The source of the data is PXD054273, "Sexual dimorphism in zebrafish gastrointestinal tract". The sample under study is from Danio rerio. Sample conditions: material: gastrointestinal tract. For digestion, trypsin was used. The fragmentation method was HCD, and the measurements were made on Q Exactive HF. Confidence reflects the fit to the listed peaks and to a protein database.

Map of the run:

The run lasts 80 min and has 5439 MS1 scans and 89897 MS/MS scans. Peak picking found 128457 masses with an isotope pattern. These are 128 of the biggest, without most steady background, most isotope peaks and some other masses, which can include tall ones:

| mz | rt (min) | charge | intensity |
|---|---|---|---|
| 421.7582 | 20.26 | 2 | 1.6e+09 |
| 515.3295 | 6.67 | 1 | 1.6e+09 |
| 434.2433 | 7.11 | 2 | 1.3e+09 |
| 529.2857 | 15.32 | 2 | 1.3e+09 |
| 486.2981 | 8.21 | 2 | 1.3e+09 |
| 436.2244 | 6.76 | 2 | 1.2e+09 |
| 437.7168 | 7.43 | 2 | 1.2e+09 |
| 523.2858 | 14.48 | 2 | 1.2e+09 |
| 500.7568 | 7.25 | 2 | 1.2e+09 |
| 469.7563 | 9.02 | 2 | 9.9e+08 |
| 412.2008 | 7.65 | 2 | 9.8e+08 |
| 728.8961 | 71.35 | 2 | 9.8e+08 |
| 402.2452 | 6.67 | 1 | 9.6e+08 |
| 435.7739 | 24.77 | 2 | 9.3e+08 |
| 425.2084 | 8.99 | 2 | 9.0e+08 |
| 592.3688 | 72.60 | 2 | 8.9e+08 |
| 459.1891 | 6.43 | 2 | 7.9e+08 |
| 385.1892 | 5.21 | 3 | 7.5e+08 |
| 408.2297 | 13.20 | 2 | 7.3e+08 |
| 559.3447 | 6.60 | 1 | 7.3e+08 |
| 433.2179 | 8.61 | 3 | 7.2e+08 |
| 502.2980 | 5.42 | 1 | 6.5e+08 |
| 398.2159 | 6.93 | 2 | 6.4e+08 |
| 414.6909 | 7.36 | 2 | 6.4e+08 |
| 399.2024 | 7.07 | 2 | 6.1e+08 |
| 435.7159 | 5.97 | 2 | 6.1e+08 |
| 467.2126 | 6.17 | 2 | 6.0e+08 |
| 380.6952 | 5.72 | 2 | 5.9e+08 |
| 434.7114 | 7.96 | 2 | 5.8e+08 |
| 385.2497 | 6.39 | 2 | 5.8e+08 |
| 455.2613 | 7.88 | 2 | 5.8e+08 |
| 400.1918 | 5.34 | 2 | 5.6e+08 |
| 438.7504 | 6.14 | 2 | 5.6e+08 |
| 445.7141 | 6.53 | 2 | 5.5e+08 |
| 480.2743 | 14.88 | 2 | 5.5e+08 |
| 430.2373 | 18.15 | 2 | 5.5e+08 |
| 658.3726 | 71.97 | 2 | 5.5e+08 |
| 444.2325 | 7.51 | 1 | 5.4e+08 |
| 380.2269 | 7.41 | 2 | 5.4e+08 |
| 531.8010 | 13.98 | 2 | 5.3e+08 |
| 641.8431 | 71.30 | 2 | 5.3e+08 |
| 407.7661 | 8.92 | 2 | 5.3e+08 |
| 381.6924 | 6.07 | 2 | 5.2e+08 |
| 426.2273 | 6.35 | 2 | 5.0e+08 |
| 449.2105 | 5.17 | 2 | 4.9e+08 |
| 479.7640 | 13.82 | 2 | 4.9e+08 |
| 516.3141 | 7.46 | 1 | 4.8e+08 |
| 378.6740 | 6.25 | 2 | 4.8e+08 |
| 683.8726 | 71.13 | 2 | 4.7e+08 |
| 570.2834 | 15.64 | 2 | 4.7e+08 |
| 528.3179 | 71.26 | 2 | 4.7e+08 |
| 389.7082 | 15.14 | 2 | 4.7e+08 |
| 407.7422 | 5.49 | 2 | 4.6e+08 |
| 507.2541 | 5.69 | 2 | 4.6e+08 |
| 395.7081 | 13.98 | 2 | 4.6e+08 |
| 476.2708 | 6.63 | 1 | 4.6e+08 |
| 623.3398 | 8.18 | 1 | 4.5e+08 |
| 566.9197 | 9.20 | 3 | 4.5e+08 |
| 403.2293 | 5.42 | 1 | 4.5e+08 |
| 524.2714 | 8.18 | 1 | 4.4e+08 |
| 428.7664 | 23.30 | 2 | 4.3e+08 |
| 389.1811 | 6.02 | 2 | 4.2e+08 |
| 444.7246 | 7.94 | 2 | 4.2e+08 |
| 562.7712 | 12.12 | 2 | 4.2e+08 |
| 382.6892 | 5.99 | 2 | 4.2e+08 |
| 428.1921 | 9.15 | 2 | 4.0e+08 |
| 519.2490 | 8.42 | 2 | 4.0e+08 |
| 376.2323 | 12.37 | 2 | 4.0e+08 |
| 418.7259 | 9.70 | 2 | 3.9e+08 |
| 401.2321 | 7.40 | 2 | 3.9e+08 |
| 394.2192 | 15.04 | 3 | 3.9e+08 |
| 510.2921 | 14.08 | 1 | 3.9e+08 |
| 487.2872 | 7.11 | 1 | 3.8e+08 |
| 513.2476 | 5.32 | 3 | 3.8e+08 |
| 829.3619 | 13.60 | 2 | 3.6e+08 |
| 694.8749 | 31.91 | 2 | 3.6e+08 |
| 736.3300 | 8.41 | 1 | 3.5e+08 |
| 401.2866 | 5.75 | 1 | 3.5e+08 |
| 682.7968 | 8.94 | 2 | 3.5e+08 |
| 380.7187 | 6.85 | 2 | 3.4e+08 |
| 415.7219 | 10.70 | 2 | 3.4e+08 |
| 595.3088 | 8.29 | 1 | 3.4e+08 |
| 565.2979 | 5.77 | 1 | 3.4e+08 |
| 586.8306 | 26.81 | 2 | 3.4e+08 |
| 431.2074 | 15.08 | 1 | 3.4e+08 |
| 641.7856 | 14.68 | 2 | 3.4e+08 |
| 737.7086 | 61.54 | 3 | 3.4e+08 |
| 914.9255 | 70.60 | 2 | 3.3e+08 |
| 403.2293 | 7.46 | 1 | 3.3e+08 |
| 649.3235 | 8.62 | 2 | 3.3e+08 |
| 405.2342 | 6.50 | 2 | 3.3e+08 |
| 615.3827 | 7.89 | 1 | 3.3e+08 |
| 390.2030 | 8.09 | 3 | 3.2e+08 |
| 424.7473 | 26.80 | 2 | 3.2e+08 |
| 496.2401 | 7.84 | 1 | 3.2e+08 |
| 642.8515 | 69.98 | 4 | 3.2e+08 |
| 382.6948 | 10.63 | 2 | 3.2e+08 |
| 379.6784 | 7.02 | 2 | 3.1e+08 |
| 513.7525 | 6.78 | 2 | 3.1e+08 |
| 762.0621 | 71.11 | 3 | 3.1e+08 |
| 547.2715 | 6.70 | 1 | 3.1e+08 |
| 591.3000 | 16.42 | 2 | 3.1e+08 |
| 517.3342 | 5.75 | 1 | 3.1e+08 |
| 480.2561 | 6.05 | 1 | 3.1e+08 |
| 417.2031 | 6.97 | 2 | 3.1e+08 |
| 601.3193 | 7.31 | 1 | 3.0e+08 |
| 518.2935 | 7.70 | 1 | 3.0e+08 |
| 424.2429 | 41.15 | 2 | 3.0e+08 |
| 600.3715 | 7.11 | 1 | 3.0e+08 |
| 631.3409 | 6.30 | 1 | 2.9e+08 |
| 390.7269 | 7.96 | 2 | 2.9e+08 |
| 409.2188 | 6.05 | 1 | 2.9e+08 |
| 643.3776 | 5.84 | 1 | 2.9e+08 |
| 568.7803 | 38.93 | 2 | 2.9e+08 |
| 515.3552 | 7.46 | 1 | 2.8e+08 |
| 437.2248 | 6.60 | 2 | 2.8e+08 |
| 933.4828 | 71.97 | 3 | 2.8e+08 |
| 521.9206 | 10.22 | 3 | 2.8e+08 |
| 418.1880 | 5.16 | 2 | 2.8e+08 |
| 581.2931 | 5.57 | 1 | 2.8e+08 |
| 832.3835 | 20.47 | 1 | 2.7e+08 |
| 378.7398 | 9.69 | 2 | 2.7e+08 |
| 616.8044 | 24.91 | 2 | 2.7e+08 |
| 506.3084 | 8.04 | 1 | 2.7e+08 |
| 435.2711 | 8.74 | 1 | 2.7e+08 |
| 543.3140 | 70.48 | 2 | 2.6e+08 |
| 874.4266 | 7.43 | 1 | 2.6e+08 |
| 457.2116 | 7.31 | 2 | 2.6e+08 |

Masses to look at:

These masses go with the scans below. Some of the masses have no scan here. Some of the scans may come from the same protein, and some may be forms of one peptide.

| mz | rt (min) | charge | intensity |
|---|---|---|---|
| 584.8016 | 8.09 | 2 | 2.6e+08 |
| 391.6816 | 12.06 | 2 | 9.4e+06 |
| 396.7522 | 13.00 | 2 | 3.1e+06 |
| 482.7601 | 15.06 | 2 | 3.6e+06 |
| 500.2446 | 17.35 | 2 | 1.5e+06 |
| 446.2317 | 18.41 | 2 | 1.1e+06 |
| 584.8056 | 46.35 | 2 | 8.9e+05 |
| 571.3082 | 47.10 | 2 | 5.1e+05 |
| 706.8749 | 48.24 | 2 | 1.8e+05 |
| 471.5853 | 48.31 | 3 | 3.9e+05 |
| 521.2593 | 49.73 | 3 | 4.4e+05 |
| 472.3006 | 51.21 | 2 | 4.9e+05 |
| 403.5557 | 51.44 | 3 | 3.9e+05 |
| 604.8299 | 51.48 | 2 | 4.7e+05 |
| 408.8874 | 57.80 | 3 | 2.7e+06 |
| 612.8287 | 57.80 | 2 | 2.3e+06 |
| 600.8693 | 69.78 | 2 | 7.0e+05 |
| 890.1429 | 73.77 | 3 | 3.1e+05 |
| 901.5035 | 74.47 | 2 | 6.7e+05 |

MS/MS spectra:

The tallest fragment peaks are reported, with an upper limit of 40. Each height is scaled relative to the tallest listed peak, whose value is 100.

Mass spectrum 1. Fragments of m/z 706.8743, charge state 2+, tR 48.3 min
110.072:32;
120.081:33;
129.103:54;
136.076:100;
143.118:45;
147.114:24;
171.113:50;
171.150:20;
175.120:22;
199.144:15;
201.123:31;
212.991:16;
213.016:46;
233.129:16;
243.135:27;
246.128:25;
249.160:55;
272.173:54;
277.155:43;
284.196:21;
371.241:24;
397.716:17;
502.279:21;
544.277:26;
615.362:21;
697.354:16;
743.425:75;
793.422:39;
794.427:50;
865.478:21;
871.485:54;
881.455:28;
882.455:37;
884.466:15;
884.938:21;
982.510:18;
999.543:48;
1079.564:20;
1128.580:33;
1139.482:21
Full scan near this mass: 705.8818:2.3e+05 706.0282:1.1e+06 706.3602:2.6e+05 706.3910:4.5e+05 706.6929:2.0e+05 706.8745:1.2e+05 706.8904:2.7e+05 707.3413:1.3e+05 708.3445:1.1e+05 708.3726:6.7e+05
Top hit: AVYDVTLNFKDK
Probability correct: 0.90
From: 1-acyl-sn-glycerol-3-phosphate acyltransferase gamma isoform X1 (agpat3, A0AC58IBI8)
Fragment matches: 120.081 F immonium, 129.103 y1-H2O, 136.076 Y immonium, 143.118 a2, 147.114 y1, 171.113 b2, 865.478 y7, 1079.564 y9

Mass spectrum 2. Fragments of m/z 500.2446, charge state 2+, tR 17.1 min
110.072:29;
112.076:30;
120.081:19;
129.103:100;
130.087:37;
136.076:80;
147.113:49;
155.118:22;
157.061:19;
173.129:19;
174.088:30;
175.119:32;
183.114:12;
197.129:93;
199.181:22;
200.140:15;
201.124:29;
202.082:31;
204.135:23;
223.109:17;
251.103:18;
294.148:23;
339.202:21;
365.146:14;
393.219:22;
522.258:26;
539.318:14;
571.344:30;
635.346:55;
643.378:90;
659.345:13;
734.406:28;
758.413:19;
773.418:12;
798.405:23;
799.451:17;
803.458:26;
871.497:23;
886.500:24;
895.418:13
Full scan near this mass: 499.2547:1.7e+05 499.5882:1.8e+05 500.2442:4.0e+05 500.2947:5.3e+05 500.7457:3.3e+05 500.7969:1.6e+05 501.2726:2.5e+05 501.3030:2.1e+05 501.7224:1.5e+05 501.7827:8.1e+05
Top hit: NSYLEVM[Oxidation]K
Probability correct: 0.99
From: Protein disulfide-isomerase A6 (pdia6, Q803F3)
Fragment matches: 129.103 y1-H2O, 130.087 y1-NH3, 136.076 Y immonium, 147.113 y1, 174.088 a2, 202.082 b2, 294.148 y2, 365.146 b3, 393.219 y3, 522.258 y4, 571.344 y5-CH4SO, 635.346 y5, 734.406 y6-CH4SO, 798.405 y6

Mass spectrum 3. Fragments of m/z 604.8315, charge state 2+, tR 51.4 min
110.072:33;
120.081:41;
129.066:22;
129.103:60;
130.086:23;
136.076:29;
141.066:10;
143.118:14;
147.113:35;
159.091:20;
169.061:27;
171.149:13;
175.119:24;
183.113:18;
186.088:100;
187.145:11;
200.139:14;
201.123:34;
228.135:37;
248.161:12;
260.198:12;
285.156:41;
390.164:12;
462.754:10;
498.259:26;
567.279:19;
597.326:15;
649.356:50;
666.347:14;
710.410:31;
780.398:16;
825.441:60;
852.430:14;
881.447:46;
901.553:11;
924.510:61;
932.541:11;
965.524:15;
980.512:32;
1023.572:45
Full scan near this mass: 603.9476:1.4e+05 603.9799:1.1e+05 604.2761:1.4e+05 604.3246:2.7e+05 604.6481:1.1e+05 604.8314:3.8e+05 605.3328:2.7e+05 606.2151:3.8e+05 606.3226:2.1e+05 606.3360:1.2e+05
Top hit: GQVVDLVHWR
Probability correct: 0.99
From: Reticulon (rtn1a, Q6PBQ4)
Fragment matches: 110.072 H immonium, 159.091 W immonium, 169.061 b2-NH3, 175.119 y1, 186.088 b2, 200.139 int. QV-CO, 228.135 int. QV, 285.156 b3, 462.754 y7++, 498.259 y3, 597.326 y4, 710.410 y5, 825.441 y6, 924.510 y7, 1023.572 y8

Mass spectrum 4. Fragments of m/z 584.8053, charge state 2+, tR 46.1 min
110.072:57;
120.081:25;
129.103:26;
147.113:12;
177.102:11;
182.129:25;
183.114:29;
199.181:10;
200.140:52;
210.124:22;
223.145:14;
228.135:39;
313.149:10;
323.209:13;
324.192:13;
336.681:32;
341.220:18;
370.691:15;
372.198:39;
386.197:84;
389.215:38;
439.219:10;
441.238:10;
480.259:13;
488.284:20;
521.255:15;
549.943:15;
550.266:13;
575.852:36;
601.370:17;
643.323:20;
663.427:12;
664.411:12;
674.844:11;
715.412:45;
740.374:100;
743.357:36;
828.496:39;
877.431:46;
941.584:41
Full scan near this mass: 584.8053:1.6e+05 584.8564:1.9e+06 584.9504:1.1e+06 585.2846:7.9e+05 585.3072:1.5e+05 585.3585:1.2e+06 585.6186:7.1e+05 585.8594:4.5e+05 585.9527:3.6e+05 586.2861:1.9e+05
Top hit: GFTTTLQC[Carbamidomethyl]LK
Probability correct: 0.60
From: 1-acyl-sn-glycerol-3-phosphate acyltransferase gamma isoform X1 (agpat3, A0AC58IBI8), if the peptide is right
Fragment matches: 120.081 F immonium, 129.103 y1-H2O, 147.113 y1, 177.102 a2
Apparently also in the isolation window: QVILNLVNQK, charge 2, m/z 584.86; its peaks: 228.135 b2, 341.220 b3, 389.215 y3, 488.284 y4, 601.370 y5, 715.412 y6, 828.496 y7, 941.584 y8

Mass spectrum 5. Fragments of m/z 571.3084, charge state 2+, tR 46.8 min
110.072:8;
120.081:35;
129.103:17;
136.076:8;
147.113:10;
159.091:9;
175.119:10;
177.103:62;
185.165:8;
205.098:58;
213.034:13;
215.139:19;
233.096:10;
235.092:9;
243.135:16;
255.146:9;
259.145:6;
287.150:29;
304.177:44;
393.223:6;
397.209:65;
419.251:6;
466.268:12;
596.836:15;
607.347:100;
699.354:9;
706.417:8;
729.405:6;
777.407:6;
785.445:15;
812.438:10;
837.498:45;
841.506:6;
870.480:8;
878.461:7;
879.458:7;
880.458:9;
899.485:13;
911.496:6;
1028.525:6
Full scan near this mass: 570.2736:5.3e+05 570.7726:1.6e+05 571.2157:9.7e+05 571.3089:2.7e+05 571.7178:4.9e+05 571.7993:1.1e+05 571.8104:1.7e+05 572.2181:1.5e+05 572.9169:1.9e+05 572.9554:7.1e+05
Top hit: IENPLEEAVK
Probability correct: 0.90
From: N-alpha-acetyltransferase 15, NatA auxiliary subunit a (naa15a, F1QE25)
Fragment matches: 129.103 y1-H2O, 147.113 y1, 215.139 a2, 243.135 b2, 393.223 y7++, 785.445 y7, 899.485 y8, 1028.525 y9

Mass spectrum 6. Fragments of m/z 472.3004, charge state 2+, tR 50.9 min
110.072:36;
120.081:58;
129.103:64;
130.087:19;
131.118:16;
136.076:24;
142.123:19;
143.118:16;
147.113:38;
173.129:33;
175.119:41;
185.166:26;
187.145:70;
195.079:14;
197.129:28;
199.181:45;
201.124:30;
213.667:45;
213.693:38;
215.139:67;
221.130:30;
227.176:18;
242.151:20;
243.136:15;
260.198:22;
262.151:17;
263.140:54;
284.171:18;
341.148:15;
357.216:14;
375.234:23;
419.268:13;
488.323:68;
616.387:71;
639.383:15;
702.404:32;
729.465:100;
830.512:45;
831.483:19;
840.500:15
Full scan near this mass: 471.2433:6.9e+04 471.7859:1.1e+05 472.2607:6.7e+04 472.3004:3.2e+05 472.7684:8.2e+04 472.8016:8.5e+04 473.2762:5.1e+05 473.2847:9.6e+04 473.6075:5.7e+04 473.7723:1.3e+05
Top hit: LTLQLISR
Probability correct: 0.99
From: Conserved oligomeric Golgi complex subunit 2 (cog2, Q7ZUD7)
Fragment matches: 175.119 y1, 187.145 a2, 197.129 b2-H2O, 215.139 b2, 262.151 y2, 375.234 y3, 488.323 y4, 616.387 y5, 729.465 y6, 830.512 y7

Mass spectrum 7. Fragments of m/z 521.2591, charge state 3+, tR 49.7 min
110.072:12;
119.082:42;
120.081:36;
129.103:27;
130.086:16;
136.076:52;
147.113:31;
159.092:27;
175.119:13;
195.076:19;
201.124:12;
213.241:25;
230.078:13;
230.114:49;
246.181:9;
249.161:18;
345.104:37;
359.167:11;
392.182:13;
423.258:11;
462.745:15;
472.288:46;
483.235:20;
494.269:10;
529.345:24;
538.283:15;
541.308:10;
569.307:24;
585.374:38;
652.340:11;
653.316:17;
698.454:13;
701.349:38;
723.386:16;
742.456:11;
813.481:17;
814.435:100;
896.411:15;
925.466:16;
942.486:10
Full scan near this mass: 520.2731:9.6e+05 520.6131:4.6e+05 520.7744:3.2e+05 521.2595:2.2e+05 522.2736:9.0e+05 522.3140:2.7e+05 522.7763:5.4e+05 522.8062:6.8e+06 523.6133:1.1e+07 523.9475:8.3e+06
Top hit: DSRPLPGWYDEVK
Probability correct: 0.99
From: Alpha-L-fucosidase (fuca1.1, Q7ZW80)
Fragment matches: 129.103 y1-H2O, 130.086 y1-NH3, 136.076 Y immonium, 147.113 y1, 159.092 W immonium, 246.181 y2, 359.167 b3, 541.308 a5, 569.307 b5, 653.316 y5, 723.386 b7, 896.411 y7

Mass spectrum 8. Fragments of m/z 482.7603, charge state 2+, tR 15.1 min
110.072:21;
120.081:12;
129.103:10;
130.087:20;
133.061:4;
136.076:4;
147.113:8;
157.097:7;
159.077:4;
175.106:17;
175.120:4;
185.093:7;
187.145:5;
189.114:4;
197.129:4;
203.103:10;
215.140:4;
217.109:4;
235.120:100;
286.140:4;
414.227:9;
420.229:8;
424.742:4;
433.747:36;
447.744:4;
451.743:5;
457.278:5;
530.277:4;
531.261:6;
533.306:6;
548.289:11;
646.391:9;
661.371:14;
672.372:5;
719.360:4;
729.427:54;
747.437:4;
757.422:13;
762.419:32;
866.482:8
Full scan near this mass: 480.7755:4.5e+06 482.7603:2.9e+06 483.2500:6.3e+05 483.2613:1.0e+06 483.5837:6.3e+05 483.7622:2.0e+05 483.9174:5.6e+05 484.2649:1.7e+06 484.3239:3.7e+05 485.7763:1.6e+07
Top hit: TTTLQC[Carbamidomethyl]LK
Probability correct: 0.99
From: 1-acyl-sn-glycerol-3-phosphate acyltransferase gamma isoform X1 (agpat3, A0AC58IBI8)
Fragment matches: 129.103 y1-H2O, 130.087 y1-NH3, 147.113 y1, 175.106 a2, 185.093 b2-H2O, 203.103 b2, 286.140 b3-H2O, 420.229 y3, 530.277 y4-H2O, 531.261 y4-NH3, 548.289 y4, 661.371 y5, 762.419 y6

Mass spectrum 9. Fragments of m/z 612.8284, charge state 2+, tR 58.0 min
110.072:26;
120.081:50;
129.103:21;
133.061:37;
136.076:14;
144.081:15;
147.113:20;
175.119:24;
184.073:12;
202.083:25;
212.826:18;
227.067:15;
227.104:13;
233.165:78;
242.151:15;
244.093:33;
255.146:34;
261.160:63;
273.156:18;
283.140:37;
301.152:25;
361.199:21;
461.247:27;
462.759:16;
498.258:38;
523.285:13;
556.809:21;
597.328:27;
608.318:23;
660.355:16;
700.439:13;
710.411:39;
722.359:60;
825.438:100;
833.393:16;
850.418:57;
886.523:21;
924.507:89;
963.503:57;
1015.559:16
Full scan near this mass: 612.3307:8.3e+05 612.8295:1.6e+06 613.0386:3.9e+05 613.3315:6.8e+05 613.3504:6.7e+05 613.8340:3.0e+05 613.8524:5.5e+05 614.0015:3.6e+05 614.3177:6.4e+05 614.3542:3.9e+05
Top hit: GGSVVDLVHWR
Probability correct: 0.99
From: a variant or close relative of Reticulon (rtn1a, Q6PBQ4)
Fragment matches: 110.072 H immonium, 175.119 y1, 184.073 b3-H2O, 202.083 b3, 273.156 a4, 283.140 b4-H2O, 301.152 b4, 361.199 y2, 462.759 y7++, 498.258 y3, 597.328 y4, 710.411 y5, 825.438 y6, 924.507 y7

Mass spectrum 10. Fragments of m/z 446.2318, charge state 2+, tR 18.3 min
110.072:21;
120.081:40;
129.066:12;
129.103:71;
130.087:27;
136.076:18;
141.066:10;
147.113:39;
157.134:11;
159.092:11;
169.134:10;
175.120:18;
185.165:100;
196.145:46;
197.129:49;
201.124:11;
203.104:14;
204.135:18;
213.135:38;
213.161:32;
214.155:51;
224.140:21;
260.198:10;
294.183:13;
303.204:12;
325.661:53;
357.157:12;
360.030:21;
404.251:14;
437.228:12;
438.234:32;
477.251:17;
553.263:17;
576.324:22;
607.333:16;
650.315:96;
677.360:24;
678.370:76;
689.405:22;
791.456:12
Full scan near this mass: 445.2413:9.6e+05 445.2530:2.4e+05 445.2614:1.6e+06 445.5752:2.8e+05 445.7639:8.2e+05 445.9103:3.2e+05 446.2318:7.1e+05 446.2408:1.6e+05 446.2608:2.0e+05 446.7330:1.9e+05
Top hit: QLPDGSFK
Probability correct: 0.95
From: Complement C3 (c3a.2, Q3MU74)
Fragment matches: 120.081 F immonium, 129.103 y1-H2O, 130.087 y1-NH3, 147.113 y1, 214.155 a2, 224.140 b2-H2O, 294.183 y2, 325.661 y6++, 437.228 p-H2O++, 438.234 y4, 553.263 y5, 650.315 y6

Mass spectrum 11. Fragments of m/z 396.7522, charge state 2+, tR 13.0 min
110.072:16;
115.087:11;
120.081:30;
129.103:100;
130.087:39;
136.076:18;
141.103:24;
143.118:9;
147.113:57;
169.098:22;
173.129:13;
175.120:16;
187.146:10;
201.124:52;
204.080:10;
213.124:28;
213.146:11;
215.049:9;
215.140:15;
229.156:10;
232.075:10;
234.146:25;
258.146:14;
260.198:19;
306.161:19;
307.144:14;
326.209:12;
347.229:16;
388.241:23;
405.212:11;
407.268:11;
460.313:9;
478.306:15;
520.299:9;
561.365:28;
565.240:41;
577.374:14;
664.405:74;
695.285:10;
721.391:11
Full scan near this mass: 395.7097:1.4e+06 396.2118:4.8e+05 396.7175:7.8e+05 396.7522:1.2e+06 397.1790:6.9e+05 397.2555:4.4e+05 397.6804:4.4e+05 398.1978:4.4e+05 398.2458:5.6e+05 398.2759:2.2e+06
Top hit: KSVAFLK
Probability correct: 0.99
From: Complement C3 (c3a.2, Q3MU74)
Fragment matches: 120.081 F immonium, 129.103 y1-H2O, 130.087 y1-NH3, 147.113 y1, 258.146 int. SVA, 260.198 y2, 388.241 p-NH3++, 405.212 int. SVAF, 407.268 y3, 478.306 y4, 577.374 y5, 664.405 y6

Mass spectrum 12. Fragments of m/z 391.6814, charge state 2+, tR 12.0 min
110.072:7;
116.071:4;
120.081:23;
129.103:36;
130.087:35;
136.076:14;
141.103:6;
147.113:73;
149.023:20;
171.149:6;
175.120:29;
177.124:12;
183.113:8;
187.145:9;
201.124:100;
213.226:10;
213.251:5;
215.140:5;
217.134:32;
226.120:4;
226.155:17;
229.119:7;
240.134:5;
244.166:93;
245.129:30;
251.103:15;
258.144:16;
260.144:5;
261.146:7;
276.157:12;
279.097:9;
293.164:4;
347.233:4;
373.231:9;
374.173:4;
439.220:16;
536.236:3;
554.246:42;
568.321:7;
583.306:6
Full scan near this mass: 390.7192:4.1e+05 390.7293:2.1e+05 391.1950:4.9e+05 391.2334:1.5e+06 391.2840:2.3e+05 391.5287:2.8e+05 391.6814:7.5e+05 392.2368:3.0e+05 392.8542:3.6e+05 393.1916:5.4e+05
Top hit: no reliable match

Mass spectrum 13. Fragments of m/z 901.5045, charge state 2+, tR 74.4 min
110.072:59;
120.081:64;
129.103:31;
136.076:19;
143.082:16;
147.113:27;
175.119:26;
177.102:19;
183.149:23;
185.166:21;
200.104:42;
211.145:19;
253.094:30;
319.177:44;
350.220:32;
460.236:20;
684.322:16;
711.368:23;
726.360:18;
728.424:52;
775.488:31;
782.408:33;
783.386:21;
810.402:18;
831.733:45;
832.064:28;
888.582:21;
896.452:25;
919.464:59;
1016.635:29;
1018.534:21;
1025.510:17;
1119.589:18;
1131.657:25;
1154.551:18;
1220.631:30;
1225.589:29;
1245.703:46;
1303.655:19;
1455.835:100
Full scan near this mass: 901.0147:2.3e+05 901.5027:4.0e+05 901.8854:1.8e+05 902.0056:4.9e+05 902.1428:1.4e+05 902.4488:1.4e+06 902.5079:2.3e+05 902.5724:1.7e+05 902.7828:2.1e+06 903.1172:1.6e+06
Top hit: AAGFPLNDQLFQLIVR
Probability correct: 0.99
From: Calpain small subunit 1b isoform X1 (capns1b, B3DFQ1)
Fragment matches: 120.081 F immonium, 143.082 b2, 175.119 y1, 200.104 b3, 728.424 y12++, 775.488 y6, 888.582 y7, 1016.635 y8, 1131.657 y9, 1245.703 y10, 1455.835 y12
Apparently also in the isolation window: VIHDNFGIEEALM[Oxidation]TTVHAYTATQK, charge 3, m/z 902.45; its peaks: 147.113 y1, 350.220 b3, 711.368 y6, 726.360 b6, 782.408 y7, 783.386 b7, 919.464 y8, 1018.534 y9, 1025.510 b9, 1119.589 y10, 1154.551 b10, 1220.631 y11, 1225.589 b11

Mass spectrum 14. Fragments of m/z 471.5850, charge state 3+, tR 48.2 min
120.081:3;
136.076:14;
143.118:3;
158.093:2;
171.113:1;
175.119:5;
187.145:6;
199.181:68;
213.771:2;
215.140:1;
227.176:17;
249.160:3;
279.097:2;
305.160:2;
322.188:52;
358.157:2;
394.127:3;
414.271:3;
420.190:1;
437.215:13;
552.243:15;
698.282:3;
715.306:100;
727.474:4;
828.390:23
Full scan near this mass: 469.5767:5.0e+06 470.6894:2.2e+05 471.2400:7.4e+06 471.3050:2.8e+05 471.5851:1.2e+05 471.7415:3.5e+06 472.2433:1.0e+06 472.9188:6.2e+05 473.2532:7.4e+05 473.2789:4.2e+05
Top hit: AVYDVTLNFKDK
Probability correct: 0.60
From: 1-acyl-sn-glycerol-3-phosphate acyltransferase gamma isoform X1 (agpat3, A0AC58IBI8), if the peptide is right
Fragment matches: 120.081 F immonium, 136.076 Y immonium, 143.118 a2, 171.113 b2
Apparently also in the isolation window: LLYDDFR, charge 2, m/z 471.24; its peaks: 175.119 y1, 227.176 b2, 322.188 y2, 437.215 y3, 552.243 y4, 715.306 y5, 828.390 y6

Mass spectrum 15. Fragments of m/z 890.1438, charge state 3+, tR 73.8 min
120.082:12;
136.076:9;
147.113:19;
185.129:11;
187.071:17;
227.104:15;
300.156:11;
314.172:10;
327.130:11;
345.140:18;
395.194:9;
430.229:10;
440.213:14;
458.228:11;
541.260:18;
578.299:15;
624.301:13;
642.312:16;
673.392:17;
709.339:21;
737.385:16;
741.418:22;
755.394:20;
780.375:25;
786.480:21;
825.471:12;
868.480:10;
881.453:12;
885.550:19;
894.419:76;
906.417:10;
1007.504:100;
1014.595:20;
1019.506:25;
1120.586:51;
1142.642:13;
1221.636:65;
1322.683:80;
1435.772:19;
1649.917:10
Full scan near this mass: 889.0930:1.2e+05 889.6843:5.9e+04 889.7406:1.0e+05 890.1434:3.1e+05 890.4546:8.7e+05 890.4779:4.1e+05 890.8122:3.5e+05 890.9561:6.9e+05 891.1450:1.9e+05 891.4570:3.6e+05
Top hit: ALELYSDNIPAPELQEVLNEGILK
Probability correct: 0.90
From: Protein disulfide-isomerase A6 (pdia6, Q803F3)
Fragment matches: 136.076 Y immonium, 147.113 y1, 185.129 b2, 300.156 int. EGI, 314.172 b3, 395.194 int. PAPE, 440.213 int. DNIP, 673.392 y6, 741.418 y13++, 786.480 y7, 825.471 y15++, 885.550 y8, 906.417 b8, 1014.595 y9, 1019.506 b9, 1142.642 y10, 1649.917 y15

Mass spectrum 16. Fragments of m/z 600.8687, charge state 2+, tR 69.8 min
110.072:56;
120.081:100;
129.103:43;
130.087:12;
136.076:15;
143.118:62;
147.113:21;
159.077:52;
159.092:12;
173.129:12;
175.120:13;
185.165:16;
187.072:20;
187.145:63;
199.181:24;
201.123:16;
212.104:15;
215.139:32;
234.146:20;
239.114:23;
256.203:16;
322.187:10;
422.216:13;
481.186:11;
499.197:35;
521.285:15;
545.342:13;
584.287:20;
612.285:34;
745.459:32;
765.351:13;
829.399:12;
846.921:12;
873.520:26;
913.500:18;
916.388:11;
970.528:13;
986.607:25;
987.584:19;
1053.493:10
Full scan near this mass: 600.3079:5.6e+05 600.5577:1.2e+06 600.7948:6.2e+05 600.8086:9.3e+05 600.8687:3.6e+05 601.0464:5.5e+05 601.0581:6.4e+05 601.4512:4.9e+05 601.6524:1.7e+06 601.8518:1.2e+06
Top hit: TIIQSILISGR
Probability correct: 0.99
From: non-specific protein-tyrosine kinase (ptk2bb, Q7T2P8)
Fragment matches: 175.120 y1, 187.145 a2, 215.139 b2, 545.342 y5, 745.459 y7, 873.520 y8, 986.607 y9

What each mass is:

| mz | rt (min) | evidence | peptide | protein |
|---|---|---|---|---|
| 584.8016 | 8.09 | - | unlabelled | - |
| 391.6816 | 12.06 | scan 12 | unlabelled | - |
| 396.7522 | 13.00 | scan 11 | KSVAFLK | c3a.2 |
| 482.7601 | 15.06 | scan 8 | TTTLQC[Carbamidomethyl]LK | agpat3 |
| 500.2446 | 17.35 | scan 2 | NSYLEVM[Oxidation]K | pdia6 |
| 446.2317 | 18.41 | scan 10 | QLPDGSFK | c3a.2 |
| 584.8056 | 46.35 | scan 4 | GFTTTLQC[Carbamidomethyl]LK (uncertain) | agpat3, if the peptide is right |
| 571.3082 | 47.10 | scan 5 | IENPLEEAVK | naa15a |
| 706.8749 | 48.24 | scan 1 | AVYDVTLNFKDK | agpat3 |
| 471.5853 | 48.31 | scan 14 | AVYDVTLNFKDK (uncertain) | agpat3, if the peptide is right |
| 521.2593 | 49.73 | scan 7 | DSRPLPGWYDEVK | fuca1.1 |
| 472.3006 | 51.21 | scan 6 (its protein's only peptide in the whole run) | LTLQLISR | cog2 (rests on one peptide) |
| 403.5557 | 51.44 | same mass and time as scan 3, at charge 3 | GQVVDLVHWR | rtn1a |
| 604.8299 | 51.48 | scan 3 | GQVVDLVHWR | rtn1a |
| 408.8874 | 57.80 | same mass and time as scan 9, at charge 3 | GGSVVDLVHWR | a variant or close relative of rtn1a |
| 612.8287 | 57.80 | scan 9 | GGSVVDLVHWR | a variant or close relative of rtn1a |
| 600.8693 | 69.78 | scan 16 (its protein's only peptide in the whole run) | TIIQSILISGR | ptk2bb (rests on one peptide) |
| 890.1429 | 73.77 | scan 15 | ALELYSDNIPAPELQEVLNEGILK | pdia6 |
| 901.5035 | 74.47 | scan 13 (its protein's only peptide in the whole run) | AAGFPLNDQLFQLIVR | capns1b (rests on one peptide) |

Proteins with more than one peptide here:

- Scans 1 and 8: 2 peptides of 1-acyl-sn-glycerol-3-phosphate acyltransferase gamma isoform X1 (agpat3, A0AC58IBI8). These scans cover residues 212-219 and 224-235 of its 377 residues. Scans 4 and 14 may belong here too.
- Scans 2 and 15: 2 peptides of Protein disulfide-isomerase A6 (pdia6, Q803F3). These scans cover residues 265-288 and 314-321 of its 440 residues.
- Scans 3 and 9: 2 peptides of Reticulon (rtn1a, Q6PBQ4) or of its close relatives.
- Scans 10 and 11: 2 peptides of Complement C3 (c3a.2, Q3MU74). These scans cover residues 1103-1110 and 1161-1167 of its 1651 residues.